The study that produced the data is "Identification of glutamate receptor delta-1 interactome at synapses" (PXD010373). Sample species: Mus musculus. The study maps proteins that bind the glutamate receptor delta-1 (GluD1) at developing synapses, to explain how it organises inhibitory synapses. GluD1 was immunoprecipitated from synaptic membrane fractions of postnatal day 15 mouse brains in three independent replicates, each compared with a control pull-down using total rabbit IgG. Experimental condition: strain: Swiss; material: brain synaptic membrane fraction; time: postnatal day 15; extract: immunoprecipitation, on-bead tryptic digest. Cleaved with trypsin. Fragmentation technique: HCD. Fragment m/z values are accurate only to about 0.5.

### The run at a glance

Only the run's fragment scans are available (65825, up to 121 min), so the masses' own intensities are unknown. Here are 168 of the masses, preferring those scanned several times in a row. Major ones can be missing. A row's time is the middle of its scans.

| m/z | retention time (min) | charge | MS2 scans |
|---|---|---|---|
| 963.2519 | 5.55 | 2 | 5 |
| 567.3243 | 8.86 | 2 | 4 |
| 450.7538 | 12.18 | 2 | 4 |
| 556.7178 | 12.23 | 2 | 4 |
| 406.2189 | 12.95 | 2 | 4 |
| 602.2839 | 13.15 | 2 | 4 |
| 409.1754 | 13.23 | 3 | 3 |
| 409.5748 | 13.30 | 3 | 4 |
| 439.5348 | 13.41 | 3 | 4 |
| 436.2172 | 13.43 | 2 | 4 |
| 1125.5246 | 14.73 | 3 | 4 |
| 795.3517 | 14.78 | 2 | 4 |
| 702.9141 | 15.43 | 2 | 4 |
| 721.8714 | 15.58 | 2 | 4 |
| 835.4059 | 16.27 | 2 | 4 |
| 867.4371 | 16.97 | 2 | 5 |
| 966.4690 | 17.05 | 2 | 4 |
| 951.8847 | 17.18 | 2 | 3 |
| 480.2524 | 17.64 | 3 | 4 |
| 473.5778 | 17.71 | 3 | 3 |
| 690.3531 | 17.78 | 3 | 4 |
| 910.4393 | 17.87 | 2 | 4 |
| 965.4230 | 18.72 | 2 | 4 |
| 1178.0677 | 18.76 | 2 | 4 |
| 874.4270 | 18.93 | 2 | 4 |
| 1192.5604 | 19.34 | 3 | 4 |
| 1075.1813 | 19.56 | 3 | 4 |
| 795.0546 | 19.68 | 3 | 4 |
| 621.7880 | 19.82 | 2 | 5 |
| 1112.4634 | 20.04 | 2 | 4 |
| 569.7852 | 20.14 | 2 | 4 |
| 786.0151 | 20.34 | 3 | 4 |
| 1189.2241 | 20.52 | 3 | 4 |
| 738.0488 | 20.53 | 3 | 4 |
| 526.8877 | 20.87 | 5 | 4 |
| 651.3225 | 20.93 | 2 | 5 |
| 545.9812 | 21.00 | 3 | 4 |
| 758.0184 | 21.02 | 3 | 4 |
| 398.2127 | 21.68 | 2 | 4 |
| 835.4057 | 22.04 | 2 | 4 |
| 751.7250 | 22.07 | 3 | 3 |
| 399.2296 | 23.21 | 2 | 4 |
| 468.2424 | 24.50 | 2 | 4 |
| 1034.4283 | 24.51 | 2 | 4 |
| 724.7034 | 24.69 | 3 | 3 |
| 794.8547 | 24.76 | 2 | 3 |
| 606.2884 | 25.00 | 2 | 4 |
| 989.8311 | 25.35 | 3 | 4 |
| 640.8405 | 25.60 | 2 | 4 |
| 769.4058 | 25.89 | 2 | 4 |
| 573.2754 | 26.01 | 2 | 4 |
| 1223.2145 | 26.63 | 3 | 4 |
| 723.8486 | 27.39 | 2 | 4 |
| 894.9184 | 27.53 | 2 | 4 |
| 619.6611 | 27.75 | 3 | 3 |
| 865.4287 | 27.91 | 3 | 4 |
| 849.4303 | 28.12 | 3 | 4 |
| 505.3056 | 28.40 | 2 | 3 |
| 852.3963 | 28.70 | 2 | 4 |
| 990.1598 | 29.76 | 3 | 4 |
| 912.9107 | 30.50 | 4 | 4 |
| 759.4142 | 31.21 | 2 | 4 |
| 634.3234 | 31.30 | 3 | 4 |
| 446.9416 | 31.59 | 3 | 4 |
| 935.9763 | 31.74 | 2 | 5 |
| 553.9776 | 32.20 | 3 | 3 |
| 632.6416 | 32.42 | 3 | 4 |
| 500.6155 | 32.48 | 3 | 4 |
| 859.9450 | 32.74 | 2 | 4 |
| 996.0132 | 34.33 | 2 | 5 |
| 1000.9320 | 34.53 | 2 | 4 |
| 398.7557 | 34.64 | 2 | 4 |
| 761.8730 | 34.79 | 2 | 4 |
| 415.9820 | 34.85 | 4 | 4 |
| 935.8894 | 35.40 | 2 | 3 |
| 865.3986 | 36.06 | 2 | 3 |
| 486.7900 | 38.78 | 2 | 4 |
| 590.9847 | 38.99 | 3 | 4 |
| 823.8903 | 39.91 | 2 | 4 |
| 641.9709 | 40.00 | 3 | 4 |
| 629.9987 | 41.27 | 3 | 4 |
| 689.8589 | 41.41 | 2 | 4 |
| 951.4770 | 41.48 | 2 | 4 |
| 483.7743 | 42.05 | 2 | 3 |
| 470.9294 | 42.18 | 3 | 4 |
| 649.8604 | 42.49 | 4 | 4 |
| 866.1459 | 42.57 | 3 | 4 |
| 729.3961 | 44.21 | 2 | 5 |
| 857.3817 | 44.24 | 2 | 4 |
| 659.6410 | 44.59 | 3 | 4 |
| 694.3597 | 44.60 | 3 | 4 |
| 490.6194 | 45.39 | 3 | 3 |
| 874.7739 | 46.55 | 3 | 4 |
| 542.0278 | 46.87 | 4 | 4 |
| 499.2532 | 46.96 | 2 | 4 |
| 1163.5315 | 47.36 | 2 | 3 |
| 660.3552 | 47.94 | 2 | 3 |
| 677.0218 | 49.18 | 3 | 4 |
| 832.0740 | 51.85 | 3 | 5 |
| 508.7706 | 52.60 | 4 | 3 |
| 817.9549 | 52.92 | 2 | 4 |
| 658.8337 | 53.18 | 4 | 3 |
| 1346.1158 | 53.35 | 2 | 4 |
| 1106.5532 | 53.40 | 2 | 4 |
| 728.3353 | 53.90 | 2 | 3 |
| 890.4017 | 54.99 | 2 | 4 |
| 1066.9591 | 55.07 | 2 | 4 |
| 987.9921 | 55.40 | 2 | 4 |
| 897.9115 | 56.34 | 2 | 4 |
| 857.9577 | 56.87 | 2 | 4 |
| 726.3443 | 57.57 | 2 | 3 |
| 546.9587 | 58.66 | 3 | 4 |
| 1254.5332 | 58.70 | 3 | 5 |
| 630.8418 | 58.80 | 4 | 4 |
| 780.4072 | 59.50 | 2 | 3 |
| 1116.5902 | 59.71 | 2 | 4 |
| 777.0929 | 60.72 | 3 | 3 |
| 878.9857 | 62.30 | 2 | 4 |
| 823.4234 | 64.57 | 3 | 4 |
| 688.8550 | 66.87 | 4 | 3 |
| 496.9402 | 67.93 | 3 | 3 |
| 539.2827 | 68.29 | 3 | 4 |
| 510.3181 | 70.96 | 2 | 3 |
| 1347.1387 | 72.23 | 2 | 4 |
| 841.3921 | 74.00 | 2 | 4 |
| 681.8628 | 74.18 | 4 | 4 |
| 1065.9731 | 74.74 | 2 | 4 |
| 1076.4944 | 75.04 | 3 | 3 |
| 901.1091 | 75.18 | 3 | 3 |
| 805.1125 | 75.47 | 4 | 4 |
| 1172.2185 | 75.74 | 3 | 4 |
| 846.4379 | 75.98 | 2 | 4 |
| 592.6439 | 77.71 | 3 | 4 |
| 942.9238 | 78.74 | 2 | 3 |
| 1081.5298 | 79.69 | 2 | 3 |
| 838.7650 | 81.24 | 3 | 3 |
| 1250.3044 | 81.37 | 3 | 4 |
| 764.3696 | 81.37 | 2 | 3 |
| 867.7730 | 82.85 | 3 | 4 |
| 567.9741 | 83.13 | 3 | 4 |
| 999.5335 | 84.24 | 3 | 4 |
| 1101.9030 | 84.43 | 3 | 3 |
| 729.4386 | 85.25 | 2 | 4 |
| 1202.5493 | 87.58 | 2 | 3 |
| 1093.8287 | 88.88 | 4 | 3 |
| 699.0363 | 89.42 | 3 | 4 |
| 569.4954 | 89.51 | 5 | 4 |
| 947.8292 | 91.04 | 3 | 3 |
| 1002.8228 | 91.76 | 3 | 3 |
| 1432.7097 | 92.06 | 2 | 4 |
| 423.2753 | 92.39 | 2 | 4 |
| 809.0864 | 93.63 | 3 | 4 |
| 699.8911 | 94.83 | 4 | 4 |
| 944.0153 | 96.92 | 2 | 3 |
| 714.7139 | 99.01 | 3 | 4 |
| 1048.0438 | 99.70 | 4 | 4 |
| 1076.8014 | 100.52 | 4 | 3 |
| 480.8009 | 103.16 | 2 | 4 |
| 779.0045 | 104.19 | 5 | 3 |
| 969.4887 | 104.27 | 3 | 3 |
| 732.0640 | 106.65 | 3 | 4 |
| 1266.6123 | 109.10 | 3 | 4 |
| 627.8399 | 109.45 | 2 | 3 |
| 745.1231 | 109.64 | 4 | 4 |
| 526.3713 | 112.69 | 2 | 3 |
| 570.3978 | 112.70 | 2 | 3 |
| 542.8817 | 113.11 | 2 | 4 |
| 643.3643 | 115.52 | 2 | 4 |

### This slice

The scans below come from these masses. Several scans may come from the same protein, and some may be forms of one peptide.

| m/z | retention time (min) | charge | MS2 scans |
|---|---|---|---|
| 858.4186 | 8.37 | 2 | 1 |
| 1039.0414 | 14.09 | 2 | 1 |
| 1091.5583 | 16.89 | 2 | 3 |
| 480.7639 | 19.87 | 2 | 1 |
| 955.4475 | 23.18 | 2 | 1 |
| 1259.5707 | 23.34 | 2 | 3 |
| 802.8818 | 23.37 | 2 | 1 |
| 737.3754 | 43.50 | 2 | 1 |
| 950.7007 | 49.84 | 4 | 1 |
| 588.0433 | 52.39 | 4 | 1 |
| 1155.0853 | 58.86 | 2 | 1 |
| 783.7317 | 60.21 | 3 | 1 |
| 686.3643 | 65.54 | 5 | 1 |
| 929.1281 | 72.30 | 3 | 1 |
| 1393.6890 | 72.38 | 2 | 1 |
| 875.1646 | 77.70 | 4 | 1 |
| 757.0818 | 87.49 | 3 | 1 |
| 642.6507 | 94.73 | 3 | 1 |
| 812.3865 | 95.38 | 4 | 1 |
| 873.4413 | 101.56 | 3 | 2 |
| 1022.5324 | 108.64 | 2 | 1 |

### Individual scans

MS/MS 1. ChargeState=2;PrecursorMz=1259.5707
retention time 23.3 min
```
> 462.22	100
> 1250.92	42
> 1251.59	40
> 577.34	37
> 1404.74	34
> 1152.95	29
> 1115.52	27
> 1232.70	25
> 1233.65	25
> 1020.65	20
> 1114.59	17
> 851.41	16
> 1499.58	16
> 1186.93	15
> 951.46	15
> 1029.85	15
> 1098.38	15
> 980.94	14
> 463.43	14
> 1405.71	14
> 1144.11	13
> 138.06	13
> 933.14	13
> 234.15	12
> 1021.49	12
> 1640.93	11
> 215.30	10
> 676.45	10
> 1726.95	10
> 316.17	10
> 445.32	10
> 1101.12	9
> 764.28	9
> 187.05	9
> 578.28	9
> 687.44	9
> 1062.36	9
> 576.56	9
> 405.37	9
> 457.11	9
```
Annotation: 215.30 (b2), 234.15 (y2), 316.17 (b3), 405.37 (y4), 445.32 (b4), 462.22 (y5), 577.34 (y6), 578.28 (y6 isotope), 676.45 (y7), 951.46 (y10), 1020.65 (b9), 1021.49 (b9 isotope), 1114.59 (y11), 1232.70 (b11), 1250.92 (p-H2O++), 1404.74 (b13), 1405.71 (b13 isotope)
Interpretation: TLTENYAARPDGDYTSSVN[+0.9840]GGNSK
Match confidence: 98%
Source protein: Zinc finger C2HC domain-containing protein 1A (Zc2hc1a, Q8BJH1)

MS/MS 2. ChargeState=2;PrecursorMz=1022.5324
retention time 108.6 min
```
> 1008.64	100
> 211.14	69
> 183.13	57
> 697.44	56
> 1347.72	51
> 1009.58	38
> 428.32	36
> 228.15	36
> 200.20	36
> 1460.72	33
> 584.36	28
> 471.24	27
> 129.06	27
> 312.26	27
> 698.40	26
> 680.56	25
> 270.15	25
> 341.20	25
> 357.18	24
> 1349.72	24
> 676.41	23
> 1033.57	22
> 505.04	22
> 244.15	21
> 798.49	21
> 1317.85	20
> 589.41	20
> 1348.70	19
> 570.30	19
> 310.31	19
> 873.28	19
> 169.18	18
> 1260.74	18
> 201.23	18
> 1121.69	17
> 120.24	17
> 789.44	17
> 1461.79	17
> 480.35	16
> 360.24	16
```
Annotation: 129.06 (y1-H2O), 200.20 (a2), 211.14 (b2-NH3), 228.15 (b2), 471.24 (b4), 584.36 (b5), 589.41 (y5), 676.41 (y6), 697.44 (b6), 698.40 (b6 isotope), 789.44 (y7), 1033.57 (y9), 1260.74 (y11), 1347.72 (y12), 1348.70 (y12 isotope), 1460.72 (y13), 1461.79 (y13 isotope)
Interpretation: NLDQLLSNLEDLSNSIQK
Match confidence: 99%
Source protein: Coiled-coil domain-containing protein 28B (Ccdc28b, Q8CEG5)

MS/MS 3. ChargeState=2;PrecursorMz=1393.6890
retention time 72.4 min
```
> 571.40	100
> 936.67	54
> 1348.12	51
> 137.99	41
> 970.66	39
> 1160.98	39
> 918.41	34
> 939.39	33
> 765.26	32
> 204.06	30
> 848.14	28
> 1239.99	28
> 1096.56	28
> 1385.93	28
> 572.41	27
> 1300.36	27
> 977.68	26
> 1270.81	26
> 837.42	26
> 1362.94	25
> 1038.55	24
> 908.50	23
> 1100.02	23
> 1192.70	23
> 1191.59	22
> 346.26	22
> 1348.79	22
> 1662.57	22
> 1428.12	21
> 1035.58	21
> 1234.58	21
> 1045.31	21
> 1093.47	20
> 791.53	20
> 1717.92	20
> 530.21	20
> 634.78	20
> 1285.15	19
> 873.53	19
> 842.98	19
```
Annotation: 346.26 (y3), 571.40 (y5), 572.41 (y5 isotope), 837.42 (b7), 908.50 (a8), 918.41 (b8-H2O), 936.67 (b8), 1035.58 (b9)
Interpretation: VIDQEHDVVWTEAYIDSTLPQAQK as its M+1 isotope
Match confidence: 80%
Source protein: Voltage-dependent calcium channel subunit alpha-2/delta-3 (Cacna2d3, Q9Z1L5), if the peptide is right

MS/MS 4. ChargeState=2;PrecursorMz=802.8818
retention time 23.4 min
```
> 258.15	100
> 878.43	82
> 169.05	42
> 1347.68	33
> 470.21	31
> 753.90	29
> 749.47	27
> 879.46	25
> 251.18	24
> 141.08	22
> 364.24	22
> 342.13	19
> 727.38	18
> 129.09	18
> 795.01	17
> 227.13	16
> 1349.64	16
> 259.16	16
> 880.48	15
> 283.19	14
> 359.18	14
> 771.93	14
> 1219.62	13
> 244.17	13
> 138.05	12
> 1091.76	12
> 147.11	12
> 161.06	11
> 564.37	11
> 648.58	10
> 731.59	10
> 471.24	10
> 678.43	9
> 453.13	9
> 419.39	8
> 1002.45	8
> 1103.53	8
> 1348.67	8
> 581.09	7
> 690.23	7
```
Annotation: 161.06 (y2), 251.18 (b2), 258.15 (y3), 364.24 (b3), 564.37 (b5), 678.43 (b6), 727.38 (y7), 749.47 (b7), 878.43 (b8), 879.46 (b8 isotope), 1219.62 (b11), 1347.68 (b12), 1348.67 (b12 isotope)
Interpretation: LHLAENAEPEDQPAA
Match confidence: 99%
Source protein: Coiled-coil domain-containing protein 28B (Ccdc28b, Q8CEG5)

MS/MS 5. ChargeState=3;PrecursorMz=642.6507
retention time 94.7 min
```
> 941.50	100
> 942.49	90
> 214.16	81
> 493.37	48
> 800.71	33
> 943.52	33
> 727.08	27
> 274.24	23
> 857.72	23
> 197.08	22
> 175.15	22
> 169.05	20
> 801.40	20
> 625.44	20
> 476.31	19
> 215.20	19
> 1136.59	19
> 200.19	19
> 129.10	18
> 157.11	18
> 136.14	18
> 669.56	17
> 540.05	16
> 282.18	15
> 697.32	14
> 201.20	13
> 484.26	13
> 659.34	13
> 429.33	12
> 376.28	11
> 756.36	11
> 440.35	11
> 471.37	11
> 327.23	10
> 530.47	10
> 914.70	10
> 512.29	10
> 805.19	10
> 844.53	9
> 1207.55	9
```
Annotation: 157.11 (y1-H2O), 175.15 (y1), 197.08 (b2-NH3), 214.16 (b2), 274.24 (y2), 327.23 (b3), 471.37 (y7++), 484.26 (b9-H2O++), 493.37 (b9++), 540.05 (y8++), 669.56 (y11++), 697.32 (y5), 727.08 (y12++), 800.71 (y13++), 844.53 (y6), 941.50 (y7)
Interpretation: VNIFDMAGHPFFFEVR
Match confidence: 99%
Source protein: DnaJ homolog subfamily C member 27 (Dnajc27, Q8CFP6)

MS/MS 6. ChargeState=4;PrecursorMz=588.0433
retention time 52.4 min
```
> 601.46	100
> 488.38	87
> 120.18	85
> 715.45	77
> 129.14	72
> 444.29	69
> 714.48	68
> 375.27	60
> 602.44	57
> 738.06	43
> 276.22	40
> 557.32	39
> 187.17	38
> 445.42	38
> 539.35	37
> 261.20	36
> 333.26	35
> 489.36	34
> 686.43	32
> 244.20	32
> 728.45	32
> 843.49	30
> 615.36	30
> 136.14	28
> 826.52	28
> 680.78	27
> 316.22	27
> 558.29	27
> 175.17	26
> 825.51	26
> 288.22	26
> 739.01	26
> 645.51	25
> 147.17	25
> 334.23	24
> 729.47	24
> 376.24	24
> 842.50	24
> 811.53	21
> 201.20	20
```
Annotation: 120.18 (imm. F), 129.14 (b2), 136.14 (imm. Y), 175.17 (y1), 244.20 (b3), 615.36 (b6), 645.51 (y9++), 680.78 (y10++), 728.45 (b7), 738.06 (y11++), 811.53 (y12++), 826.52 (b15-H2O++)
Interpretation: AGDKENIFNADHFPLWYRR
Match confidence: 99%
Source protein: Voltage-dependent calcium channel subunit alpha-2/delta-3 (Cacna2d3, Q9Z1L5)

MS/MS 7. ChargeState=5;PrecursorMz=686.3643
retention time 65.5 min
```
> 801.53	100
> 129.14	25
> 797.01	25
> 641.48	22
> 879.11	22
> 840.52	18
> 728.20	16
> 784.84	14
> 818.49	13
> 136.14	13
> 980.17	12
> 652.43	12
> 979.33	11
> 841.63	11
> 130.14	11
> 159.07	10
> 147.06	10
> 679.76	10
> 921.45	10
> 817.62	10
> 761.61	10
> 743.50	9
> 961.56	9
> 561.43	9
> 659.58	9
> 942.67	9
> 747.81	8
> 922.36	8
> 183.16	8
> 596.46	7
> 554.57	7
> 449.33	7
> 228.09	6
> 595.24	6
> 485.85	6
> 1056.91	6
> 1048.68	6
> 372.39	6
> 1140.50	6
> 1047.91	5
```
Annotation: 129.14 (b2 or y1-H2O), 136.14 (imm. Y), 147.06 (y1), 159.07 (imm. W), 228.09 (b3), 449.33 (y4), 554.57 (y9++), 561.43 (b16+++), 596.46 (y5), 747.81 (y18+++), 817.62 (y13++), 818.49 (y20+++), 921.45 (y8), 942.67 (y15++), 1056.91 (y17++)
Interpretation: AGVPLRVEGPPDKEVHLILYHWTHSFSSQK
Match confidence: 90%
Source protein: Ganglioside-induced differentiation-associated protein 1 (Gdap1, O88741)

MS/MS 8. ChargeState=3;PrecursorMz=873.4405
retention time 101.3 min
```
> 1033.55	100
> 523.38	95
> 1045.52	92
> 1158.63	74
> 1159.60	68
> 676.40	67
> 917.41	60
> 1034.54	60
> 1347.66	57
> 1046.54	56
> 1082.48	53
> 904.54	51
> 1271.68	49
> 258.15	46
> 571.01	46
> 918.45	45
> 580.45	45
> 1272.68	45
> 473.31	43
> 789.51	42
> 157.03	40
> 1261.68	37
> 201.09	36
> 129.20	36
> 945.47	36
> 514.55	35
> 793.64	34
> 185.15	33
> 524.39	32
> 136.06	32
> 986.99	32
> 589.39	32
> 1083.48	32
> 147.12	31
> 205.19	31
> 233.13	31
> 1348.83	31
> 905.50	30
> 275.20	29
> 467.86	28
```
Against scan 2, this peptide measures about 574.25 Da heavier. The peaks in common include scan 2's y5, y6, y7, y9 and y12. Shifted by that mass: scan 2's b4 to 1045.52 (b9 here), b5 to 1158.63 (b10 here), b6 to 1271.68 (b11 here).
Annotation: 147.12 (y1), 205.19 (a2), 233.13 (b2), 275.20 (y2), 523.38 (b9++), 589.39 (y5), 676.40 (y6), 789.51 (y7), 793.64 (b14++), 904.54 (y8), 905.50 (y8 isotope), 917.41 (b8), 918.45 (b8 isotope), 1033.55 (y9), 1034.54 (y9 isotope), 1045.52 (b9), 1046.54 (b9 isotope), 1158.63 (b10), 1159.60 (b10 isotope), 1271.68 (b11), 1272.68 (b11 isotope), 1347.66 (y12), 1348.83 (y12 isotope)
Interpretation: TMADRNLDQLLSNLEDLSNSIQK
Match confidence: 99%
Source protein: Coiled-coil domain-containing protein 28B (Ccdc28b, Q8CEG5)

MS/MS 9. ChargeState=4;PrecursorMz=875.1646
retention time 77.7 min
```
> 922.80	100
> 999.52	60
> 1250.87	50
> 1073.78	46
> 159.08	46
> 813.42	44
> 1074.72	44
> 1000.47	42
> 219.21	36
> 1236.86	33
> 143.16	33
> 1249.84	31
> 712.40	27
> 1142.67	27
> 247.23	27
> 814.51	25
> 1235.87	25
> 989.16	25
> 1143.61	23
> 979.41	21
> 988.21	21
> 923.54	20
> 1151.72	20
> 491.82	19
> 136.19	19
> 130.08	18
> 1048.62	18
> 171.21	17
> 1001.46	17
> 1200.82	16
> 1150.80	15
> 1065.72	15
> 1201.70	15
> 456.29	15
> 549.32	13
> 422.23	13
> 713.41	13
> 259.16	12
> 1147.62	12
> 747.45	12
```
Annotation: 923.54 (y18++), 1065.72 (y21++), 1147.62 (y11), 1235.87 (y24++), 1249.84 (b22++)
Interpretation: KNHEEEM[+15.9949]NALRGQVGGEINVEM[+15.9949]DAAPGVDLSR
Match confidence: 90%
Source protein: Keratin, type I cytoskeletal 17 (Krt17, Q9QWL7) (or a close relative), a common contaminant

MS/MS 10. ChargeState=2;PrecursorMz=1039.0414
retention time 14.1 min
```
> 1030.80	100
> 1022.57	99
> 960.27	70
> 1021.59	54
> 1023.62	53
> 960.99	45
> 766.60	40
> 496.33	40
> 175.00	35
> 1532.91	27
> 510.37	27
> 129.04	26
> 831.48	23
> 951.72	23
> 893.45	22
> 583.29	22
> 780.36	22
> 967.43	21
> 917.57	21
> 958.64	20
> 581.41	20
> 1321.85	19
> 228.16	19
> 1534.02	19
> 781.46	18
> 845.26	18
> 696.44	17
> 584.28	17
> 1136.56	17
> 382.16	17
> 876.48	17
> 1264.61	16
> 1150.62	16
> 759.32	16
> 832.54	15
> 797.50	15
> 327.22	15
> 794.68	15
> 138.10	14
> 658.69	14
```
Annotation: 175.00 (y1), 228.16 (b3-H2O), 327.22 (b4-H2O), 382.16 (y3-NH3), 496.33 (y4), 583.29 (y5), 696.44 (y6), 766.60 (y14++), 780.36 (y7-NH3), 797.50 (y7), 960.27 (y18++), 1022.57 (y9), 1023.62 (y9 isotope), 1150.62 (y10), 1264.61 (y11), 1321.85 (y12)
Interpretation: ASSVNSPLGNKPQTLSPSHR
Match confidence: 99%
Source protein: Zinc finger C2HC domain-containing protein 1A (Zc2hc1a, Q8BJH1)

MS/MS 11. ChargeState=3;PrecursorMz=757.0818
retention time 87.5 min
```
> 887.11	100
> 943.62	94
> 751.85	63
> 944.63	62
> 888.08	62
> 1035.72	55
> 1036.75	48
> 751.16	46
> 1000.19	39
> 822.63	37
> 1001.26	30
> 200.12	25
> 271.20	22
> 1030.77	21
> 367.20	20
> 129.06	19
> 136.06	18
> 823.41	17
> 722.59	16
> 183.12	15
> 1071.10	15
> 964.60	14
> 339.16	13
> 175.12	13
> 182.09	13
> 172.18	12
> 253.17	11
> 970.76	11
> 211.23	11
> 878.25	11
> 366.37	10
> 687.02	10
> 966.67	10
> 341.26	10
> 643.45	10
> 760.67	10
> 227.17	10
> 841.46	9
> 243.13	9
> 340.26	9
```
Annotation: 172.18 (a2), 175.12 (y1), 182.09 (b2-H2O), 183.12 (b2-NH3), 200.12 (b2), 243.13 (a3), 253.17 (b3-H2O), 271.20 (b3), 366.37 (b4-H2O), 367.20 (b4-NH3), 643.45 (y6), 687.02 (y12++), 722.59 (y13++), 751.16 (p-H2O+++), 822.63 (y15++), 887.11 (y16++), 943.62 (y17++), 1000.19 (y18++), 1035.72 (y19++), 1071.10 (y20++)
Interpretation: QAALLEEAALLAERFPAQATR
Match confidence: 99%
Source protein: Spectrin beta chain (Sptbn4, E9PX29)

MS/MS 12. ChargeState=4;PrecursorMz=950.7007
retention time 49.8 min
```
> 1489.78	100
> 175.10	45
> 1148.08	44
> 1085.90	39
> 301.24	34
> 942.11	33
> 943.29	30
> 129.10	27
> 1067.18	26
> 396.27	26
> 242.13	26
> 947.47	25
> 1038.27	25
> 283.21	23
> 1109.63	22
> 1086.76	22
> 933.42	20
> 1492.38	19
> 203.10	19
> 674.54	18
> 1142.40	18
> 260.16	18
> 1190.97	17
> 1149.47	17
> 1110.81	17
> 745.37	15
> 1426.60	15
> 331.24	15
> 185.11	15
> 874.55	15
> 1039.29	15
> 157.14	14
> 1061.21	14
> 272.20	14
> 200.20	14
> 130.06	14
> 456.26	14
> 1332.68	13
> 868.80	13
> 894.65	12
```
Annotation: 157.14 (y1-H2O), 175.10 (y1), 185.11 (b2-H2O), 203.10 (b2), 242.13 (b3-H2O), 260.16 (b3), 331.24 (a4), 456.26 (b5-H2O), 674.54 (y13++), 874.55 (y8), 1038.27 (y29+++), 1067.18 (y30+++), 1085.90 (y31+++), 1109.63 (y32+++), 1148.08 (y33+++), 1426.60 (y27++)
Interpretation: TTGVDAGSEMGSTDILEKETTESLSNGTNSNVEAAKR
Match confidence: 90%
Source protein: PH and SEC7 domain-containing protein 3 (Psd3, Q2PFD7)

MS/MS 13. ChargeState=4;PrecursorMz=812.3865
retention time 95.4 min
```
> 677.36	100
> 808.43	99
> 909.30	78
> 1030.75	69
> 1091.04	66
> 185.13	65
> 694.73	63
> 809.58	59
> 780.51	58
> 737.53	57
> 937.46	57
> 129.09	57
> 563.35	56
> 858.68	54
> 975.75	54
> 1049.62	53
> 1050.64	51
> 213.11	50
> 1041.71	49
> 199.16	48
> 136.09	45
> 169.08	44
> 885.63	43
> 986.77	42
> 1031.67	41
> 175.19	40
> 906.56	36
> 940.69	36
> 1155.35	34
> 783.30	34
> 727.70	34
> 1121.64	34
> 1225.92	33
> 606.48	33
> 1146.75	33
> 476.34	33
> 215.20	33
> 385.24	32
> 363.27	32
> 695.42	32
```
Annotation: 169.08 (a2), 175.19 (y1), 363.27 (y3), 476.34 (y4), 563.35 (y5), 677.36 (y6), 808.43 (y7), 809.58 (y7 isotope), 937.46 (y8), 975.75 (y16++), 1049.62 (y27+++), 1091.04 (b19++), 1155.35 (b20++)
Interpretation: VPDSLDDVEVVQHRFESLDQEMNSLMGR as its M+1 isotope
Match confidence: 90%
Source protein: Spectrin beta chain (Sptbn4, E9PX29)

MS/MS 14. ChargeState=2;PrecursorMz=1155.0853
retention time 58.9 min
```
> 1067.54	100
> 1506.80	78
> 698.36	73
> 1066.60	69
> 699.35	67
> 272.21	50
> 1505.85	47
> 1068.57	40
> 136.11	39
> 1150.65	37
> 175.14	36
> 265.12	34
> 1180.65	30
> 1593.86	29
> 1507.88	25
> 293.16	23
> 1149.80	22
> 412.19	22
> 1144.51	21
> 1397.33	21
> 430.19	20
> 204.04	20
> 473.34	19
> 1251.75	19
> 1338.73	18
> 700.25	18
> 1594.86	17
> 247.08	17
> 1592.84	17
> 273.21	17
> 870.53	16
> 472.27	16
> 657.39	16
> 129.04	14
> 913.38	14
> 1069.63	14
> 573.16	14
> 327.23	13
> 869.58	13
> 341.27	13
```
Annotation: 175.14 (y1), 272.21 (y2), 341.27 (b4-H2O), 412.19 (b5-H2O), 430.19 (b5), 472.27 (y4), 473.34 (a6), 698.36 (y6), 1066.60 (y10), 1505.85 (y15), 1592.84 (y16), 1593.86 (b18-H2O), 1594.86 (b18-H2O isotope)
Interpretation: ASSLAASESPASALPTGIPEAEPR
Match confidence: 90%
Source protein: NHS-like protein 3 (Nhsl3, A2A7S8)

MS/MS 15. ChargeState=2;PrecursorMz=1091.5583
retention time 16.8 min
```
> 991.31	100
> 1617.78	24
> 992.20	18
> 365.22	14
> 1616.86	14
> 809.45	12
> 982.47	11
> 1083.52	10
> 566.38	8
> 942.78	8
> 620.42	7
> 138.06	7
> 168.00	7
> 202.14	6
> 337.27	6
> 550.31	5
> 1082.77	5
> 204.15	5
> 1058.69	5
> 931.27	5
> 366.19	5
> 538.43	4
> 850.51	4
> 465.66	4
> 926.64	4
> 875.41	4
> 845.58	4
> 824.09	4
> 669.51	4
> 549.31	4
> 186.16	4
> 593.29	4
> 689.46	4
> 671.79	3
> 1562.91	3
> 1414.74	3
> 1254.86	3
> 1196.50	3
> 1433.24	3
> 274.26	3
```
Annotation: 202.14 (b2), 538.43 (a6), 549.31 (b6-NH3), 566.38 (b6), 620.42 (y6), 669.51 (b14++), 809.45 (a9), 845.58 (y8), 942.78 (y19++), 982.47 (y20-H2O++ or y20-NH3++), 991.31 (y20++), 1082.77 (p-H2O++), 1083.52 (p-NH3++), 1414.74 (y14-H2O), 1562.91 (b16), 1616.86 (y16)
Interpretation: SNPPGIPSSGSSRLPQPSTTSK
Match confidence: 90%
Source protein: Zinc finger C2HC domain-containing protein 1A (Zc2hc1a, Q8BJH1)

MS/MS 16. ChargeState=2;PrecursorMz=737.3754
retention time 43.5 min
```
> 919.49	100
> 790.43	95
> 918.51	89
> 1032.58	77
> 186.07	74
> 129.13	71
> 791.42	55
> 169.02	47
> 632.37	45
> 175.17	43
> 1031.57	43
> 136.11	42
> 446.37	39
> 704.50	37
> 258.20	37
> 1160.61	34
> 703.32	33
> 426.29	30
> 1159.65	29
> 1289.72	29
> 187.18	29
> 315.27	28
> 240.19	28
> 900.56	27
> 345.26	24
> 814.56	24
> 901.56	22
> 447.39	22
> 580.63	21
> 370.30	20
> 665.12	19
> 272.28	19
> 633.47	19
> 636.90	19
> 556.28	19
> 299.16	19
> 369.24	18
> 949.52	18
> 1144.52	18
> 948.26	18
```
Annotation: 169.02 (b2-NH3), 175.17 (y1), 186.07 (b2), 315.27 (b3), 345.26 (y3), 446.37 (y4), 556.28 (b5), 580.63 (y10++), 632.37 (y5), 633.47 (y5 isotope), 703.32 (y6), 790.43 (y7), 791.42 (y7 isotope), 900.56 (y8-H2O), 918.51 (y8), 1031.57 (y9), 1159.65 (y10)
Interpretation: GQEQLQSAWTGLR
Match confidence: 99%
Source protein: Spectrin beta chain (Sptbn4, E9PX29)

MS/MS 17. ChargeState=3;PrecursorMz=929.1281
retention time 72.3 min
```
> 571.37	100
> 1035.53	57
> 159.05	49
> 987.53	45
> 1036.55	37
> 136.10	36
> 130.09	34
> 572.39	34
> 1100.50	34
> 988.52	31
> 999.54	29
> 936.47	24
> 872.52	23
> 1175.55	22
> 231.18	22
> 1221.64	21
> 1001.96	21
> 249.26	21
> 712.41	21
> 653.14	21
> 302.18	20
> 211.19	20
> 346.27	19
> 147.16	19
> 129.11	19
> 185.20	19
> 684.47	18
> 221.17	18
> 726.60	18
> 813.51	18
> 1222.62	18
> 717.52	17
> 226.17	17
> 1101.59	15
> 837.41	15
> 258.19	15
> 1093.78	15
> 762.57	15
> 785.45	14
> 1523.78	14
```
Annotation: 129.11 (y1-H2O), 130.09 (y1-NH3), 136.10 (imm. Y), 147.16 (y1), 159.05 (imm. W), 185.20 (a2), 258.19 (y2-NH3), 346.27 (y3), 571.37 (y5), 572.39 (y5 isotope), 684.47 (y6), 717.52 (b12-H2O++), 726.60 (b12++), 785.45 (y7), 837.41 (b7), 872.52 (y8), 936.47 (b8), 987.53 (y9), 988.52 (y9 isotope), 1035.53 (b9), 1036.55 (b9 isotope), 1100.50 (y10), 1101.59 (y10 isotope), 1221.64 (b10), 1222.62 (b10 isotope)
Interpretation: VIDQEHDVVWTEAYIDSTLPQAQK
Match confidence: 99%
Source protein: Voltage-dependent calcium channel subunit alpha-2/delta-3 (Cacna2d3, Q9Z1L5)

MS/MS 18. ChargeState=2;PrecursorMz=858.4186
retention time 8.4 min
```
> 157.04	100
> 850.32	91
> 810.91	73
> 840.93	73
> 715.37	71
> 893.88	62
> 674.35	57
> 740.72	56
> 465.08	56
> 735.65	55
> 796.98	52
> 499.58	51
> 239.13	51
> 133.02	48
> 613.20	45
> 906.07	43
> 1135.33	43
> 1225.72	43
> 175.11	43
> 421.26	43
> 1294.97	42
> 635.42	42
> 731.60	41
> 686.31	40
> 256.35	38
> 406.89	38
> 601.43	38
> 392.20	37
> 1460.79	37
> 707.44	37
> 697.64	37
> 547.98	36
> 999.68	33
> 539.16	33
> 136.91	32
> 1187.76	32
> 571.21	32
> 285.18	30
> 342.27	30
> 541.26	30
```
Annotation: 175.11 (y1), 256.35 (b2), 499.58 (b4), 1460.79 (y12)
Interpretation: VRQDLEEAQNEQTR
Match confidence: 40%
Source protein: Kinesin-like protein KIF3C (Kif3c, O35066), if the peptide is right

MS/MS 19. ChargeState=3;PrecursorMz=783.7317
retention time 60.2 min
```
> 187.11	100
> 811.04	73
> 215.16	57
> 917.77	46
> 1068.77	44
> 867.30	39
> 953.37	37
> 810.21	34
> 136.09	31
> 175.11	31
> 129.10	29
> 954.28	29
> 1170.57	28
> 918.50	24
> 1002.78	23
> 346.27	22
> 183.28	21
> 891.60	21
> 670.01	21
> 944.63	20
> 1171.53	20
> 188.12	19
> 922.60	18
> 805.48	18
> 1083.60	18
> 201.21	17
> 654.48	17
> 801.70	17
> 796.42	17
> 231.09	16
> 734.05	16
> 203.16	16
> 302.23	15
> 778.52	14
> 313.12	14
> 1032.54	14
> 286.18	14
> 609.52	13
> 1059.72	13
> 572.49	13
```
Annotation: 136.09 (imm. Y), 175.11 (y1), 187.11 (a2), 215.16 (b2), 346.27 (b3), 654.48 (y11++), 805.48 (y7), 810.21 (y15++), 867.30 (y16++), 917.77 (y17++), 953.37 (y18++), 1002.78 (y19++), 1083.60 (y9), 1170.57 (y10), 1171.53 (y10 isotope)
Interpretation: TIMVATLGPASHSYDESLSTLR
Match confidence: 99%
Source protein: Kinesin-like protein KIF3C (Kif3c, O35066)

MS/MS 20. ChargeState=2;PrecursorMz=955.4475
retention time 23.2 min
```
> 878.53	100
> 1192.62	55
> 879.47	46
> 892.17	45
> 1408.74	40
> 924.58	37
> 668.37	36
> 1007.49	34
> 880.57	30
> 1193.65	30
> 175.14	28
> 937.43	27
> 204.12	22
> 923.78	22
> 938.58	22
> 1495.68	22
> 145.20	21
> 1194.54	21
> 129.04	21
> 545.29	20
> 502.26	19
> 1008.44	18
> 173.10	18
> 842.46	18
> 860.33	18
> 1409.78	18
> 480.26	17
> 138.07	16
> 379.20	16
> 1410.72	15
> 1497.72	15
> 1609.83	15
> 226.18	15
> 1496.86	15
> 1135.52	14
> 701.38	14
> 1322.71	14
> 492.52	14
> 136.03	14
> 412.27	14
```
Annotation: 145.20 (a2), 173.10 (b2), 175.14 (y1), 379.20 (y3), 480.26 (y4), 502.26 (b5), 668.37 (y6), 701.38 (b7-NH3), 878.53 (y8), 879.47 (y8 isotope), 1007.49 (y9), 1008.44 (y9 isotope), 1135.52 (y10), 1192.62 (y11), 1193.65 (y11 isotope), 1408.74 (y13), 1409.78 (y13 isotope), 1495.68 (y14), 1496.86 (y14 isotope), 1609.83 (y15)
Interpretation: TAQNSSEGQEPISTTGFR
Match confidence: 99%
Source protein: T-cell activation inhibitor, mitochondrial (TCAIM, Q66JZ4)

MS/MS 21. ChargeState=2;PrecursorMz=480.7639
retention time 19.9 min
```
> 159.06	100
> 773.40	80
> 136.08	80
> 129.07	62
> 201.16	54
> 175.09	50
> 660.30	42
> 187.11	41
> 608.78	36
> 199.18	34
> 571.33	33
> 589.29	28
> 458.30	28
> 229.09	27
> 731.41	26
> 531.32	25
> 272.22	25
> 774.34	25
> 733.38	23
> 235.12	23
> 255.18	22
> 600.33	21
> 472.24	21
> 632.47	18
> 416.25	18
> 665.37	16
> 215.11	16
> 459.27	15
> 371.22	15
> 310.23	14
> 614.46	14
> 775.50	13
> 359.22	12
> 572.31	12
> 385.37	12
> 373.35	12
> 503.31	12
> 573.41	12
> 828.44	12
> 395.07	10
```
Annotation: 159.06 (a2), 175.09 (y1), 187.11 (b2), 255.18 (y2-NH3), 272.22 (y2), 371.22 (y3), 458.30 (y4), 571.33 (y5), 572.31 (y5 isotope), 589.29 (b6), 773.40 (y7), 774.34 (y7 isotope)
Interpretation: SVSDLSVPR as its M+1 isotope
Match confidence: 90%
Close rivals: GTAAETRVR - 5%

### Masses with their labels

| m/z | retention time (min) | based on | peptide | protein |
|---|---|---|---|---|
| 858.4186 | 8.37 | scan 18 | VRQDLEEAQNEQTR (only a guess) | Kif3c, if the peptide is right |
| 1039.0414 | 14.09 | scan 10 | ASSVNSPLGNKPQTLSPSHR | Zc2hc1a |
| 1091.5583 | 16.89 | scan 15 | SNPPGIPSSGSSRLPQPSTTSK | Zc2hc1a |
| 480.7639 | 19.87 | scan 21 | SVSDLSVPR as its M+1 isotope | - |
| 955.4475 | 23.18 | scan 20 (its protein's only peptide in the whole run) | TAQNSSEGQEPISTTGFR | TCAIM (rests on one peptide) |
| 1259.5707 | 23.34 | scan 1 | TLTENYAARPDGDYTSSVN[+0.9840]GGNSK | Zc2hc1a |
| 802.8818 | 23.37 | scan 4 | LHLAENAEPEDQPAA | Ccdc28b |
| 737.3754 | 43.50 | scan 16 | GQEQLQSAWTGLR | Sptbn4 |
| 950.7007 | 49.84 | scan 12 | TTGVDAGSEMGSTDILEKETTESLSNGTNSNVEAAKR | Psd3 |
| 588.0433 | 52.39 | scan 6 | AGDKENIFNADHFPLWYRR | Cacna2d3 |
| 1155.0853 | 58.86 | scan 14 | ASSLAASESPASALPTGIPEAEPR | Nhsl3 |
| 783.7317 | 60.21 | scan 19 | TIMVATLGPASHSYDESLSTLR | Kif3c |
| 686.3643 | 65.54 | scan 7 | AGVPLRVEGPPDKEVHLILYHWTHSFSSQK | Gdap1 |
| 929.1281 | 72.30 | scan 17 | VIDQEHDVVWTEAYIDSTLPQAQK | Cacna2d3 |
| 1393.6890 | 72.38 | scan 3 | VIDQEHDVVWTEAYIDSTLPQAQK as its M+1 isotope (uncertain) | Cacna2d3, if the peptide is right |
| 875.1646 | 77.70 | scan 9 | KNHEEEM[+15.9949]NALRGQVGGEINVEM[+15.9949]DAAPGVDLSR | Krt17 (or a close relative), a contaminant |
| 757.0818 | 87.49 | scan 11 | QAALLEEAALLAERFPAQATR | Sptbn4 |
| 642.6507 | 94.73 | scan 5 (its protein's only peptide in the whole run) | VNIFDMAGHPFFFEVR | Dnajc27 (rests on one peptide) |
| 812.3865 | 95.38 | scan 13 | VPDSLDDVEVVQHRFESLDQEMNSLMGR as its M+1 isotope | Sptbn4 |
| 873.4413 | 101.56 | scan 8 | TMADRNLDQLLSNLEDLSNSIQK | Ccdc28b |
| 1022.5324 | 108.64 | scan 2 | NLDQLLSNLEDLSNSIQK | Ccdc28b |

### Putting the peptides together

- Scans 1, 10 and 15: 3 peptides of Zinc finger C2HC domain-containing protein 1A (Zc2hc1a, Q8BJH1). These scans cover residues 176-197, 207-226 and 262-285 of its 324 residues.
- Scans 2, 4 and 8: 3 peptides of Coiled-coil domain-containing protein 28B (Ccdc28b, Q8CEG5). These scans cover residues 163-200 of its 200 residues.
- Scans 6 and 17: 2 peptides of Voltage-dependent calcium channel subunit alpha-2/delta-3 (Cacna2d3, Q9Z1L5). These scans cover residues 443-466 and 754-772 of its 1091 residues. Scan 3 may belong here too.
- Scans 11, 13 and 16: 3 peptides of Spectrin beta chain (Sptbn4, E9PX29). These scans cover residues 905-932, 1034-1054 and 1591-1603 of its 2561 residues.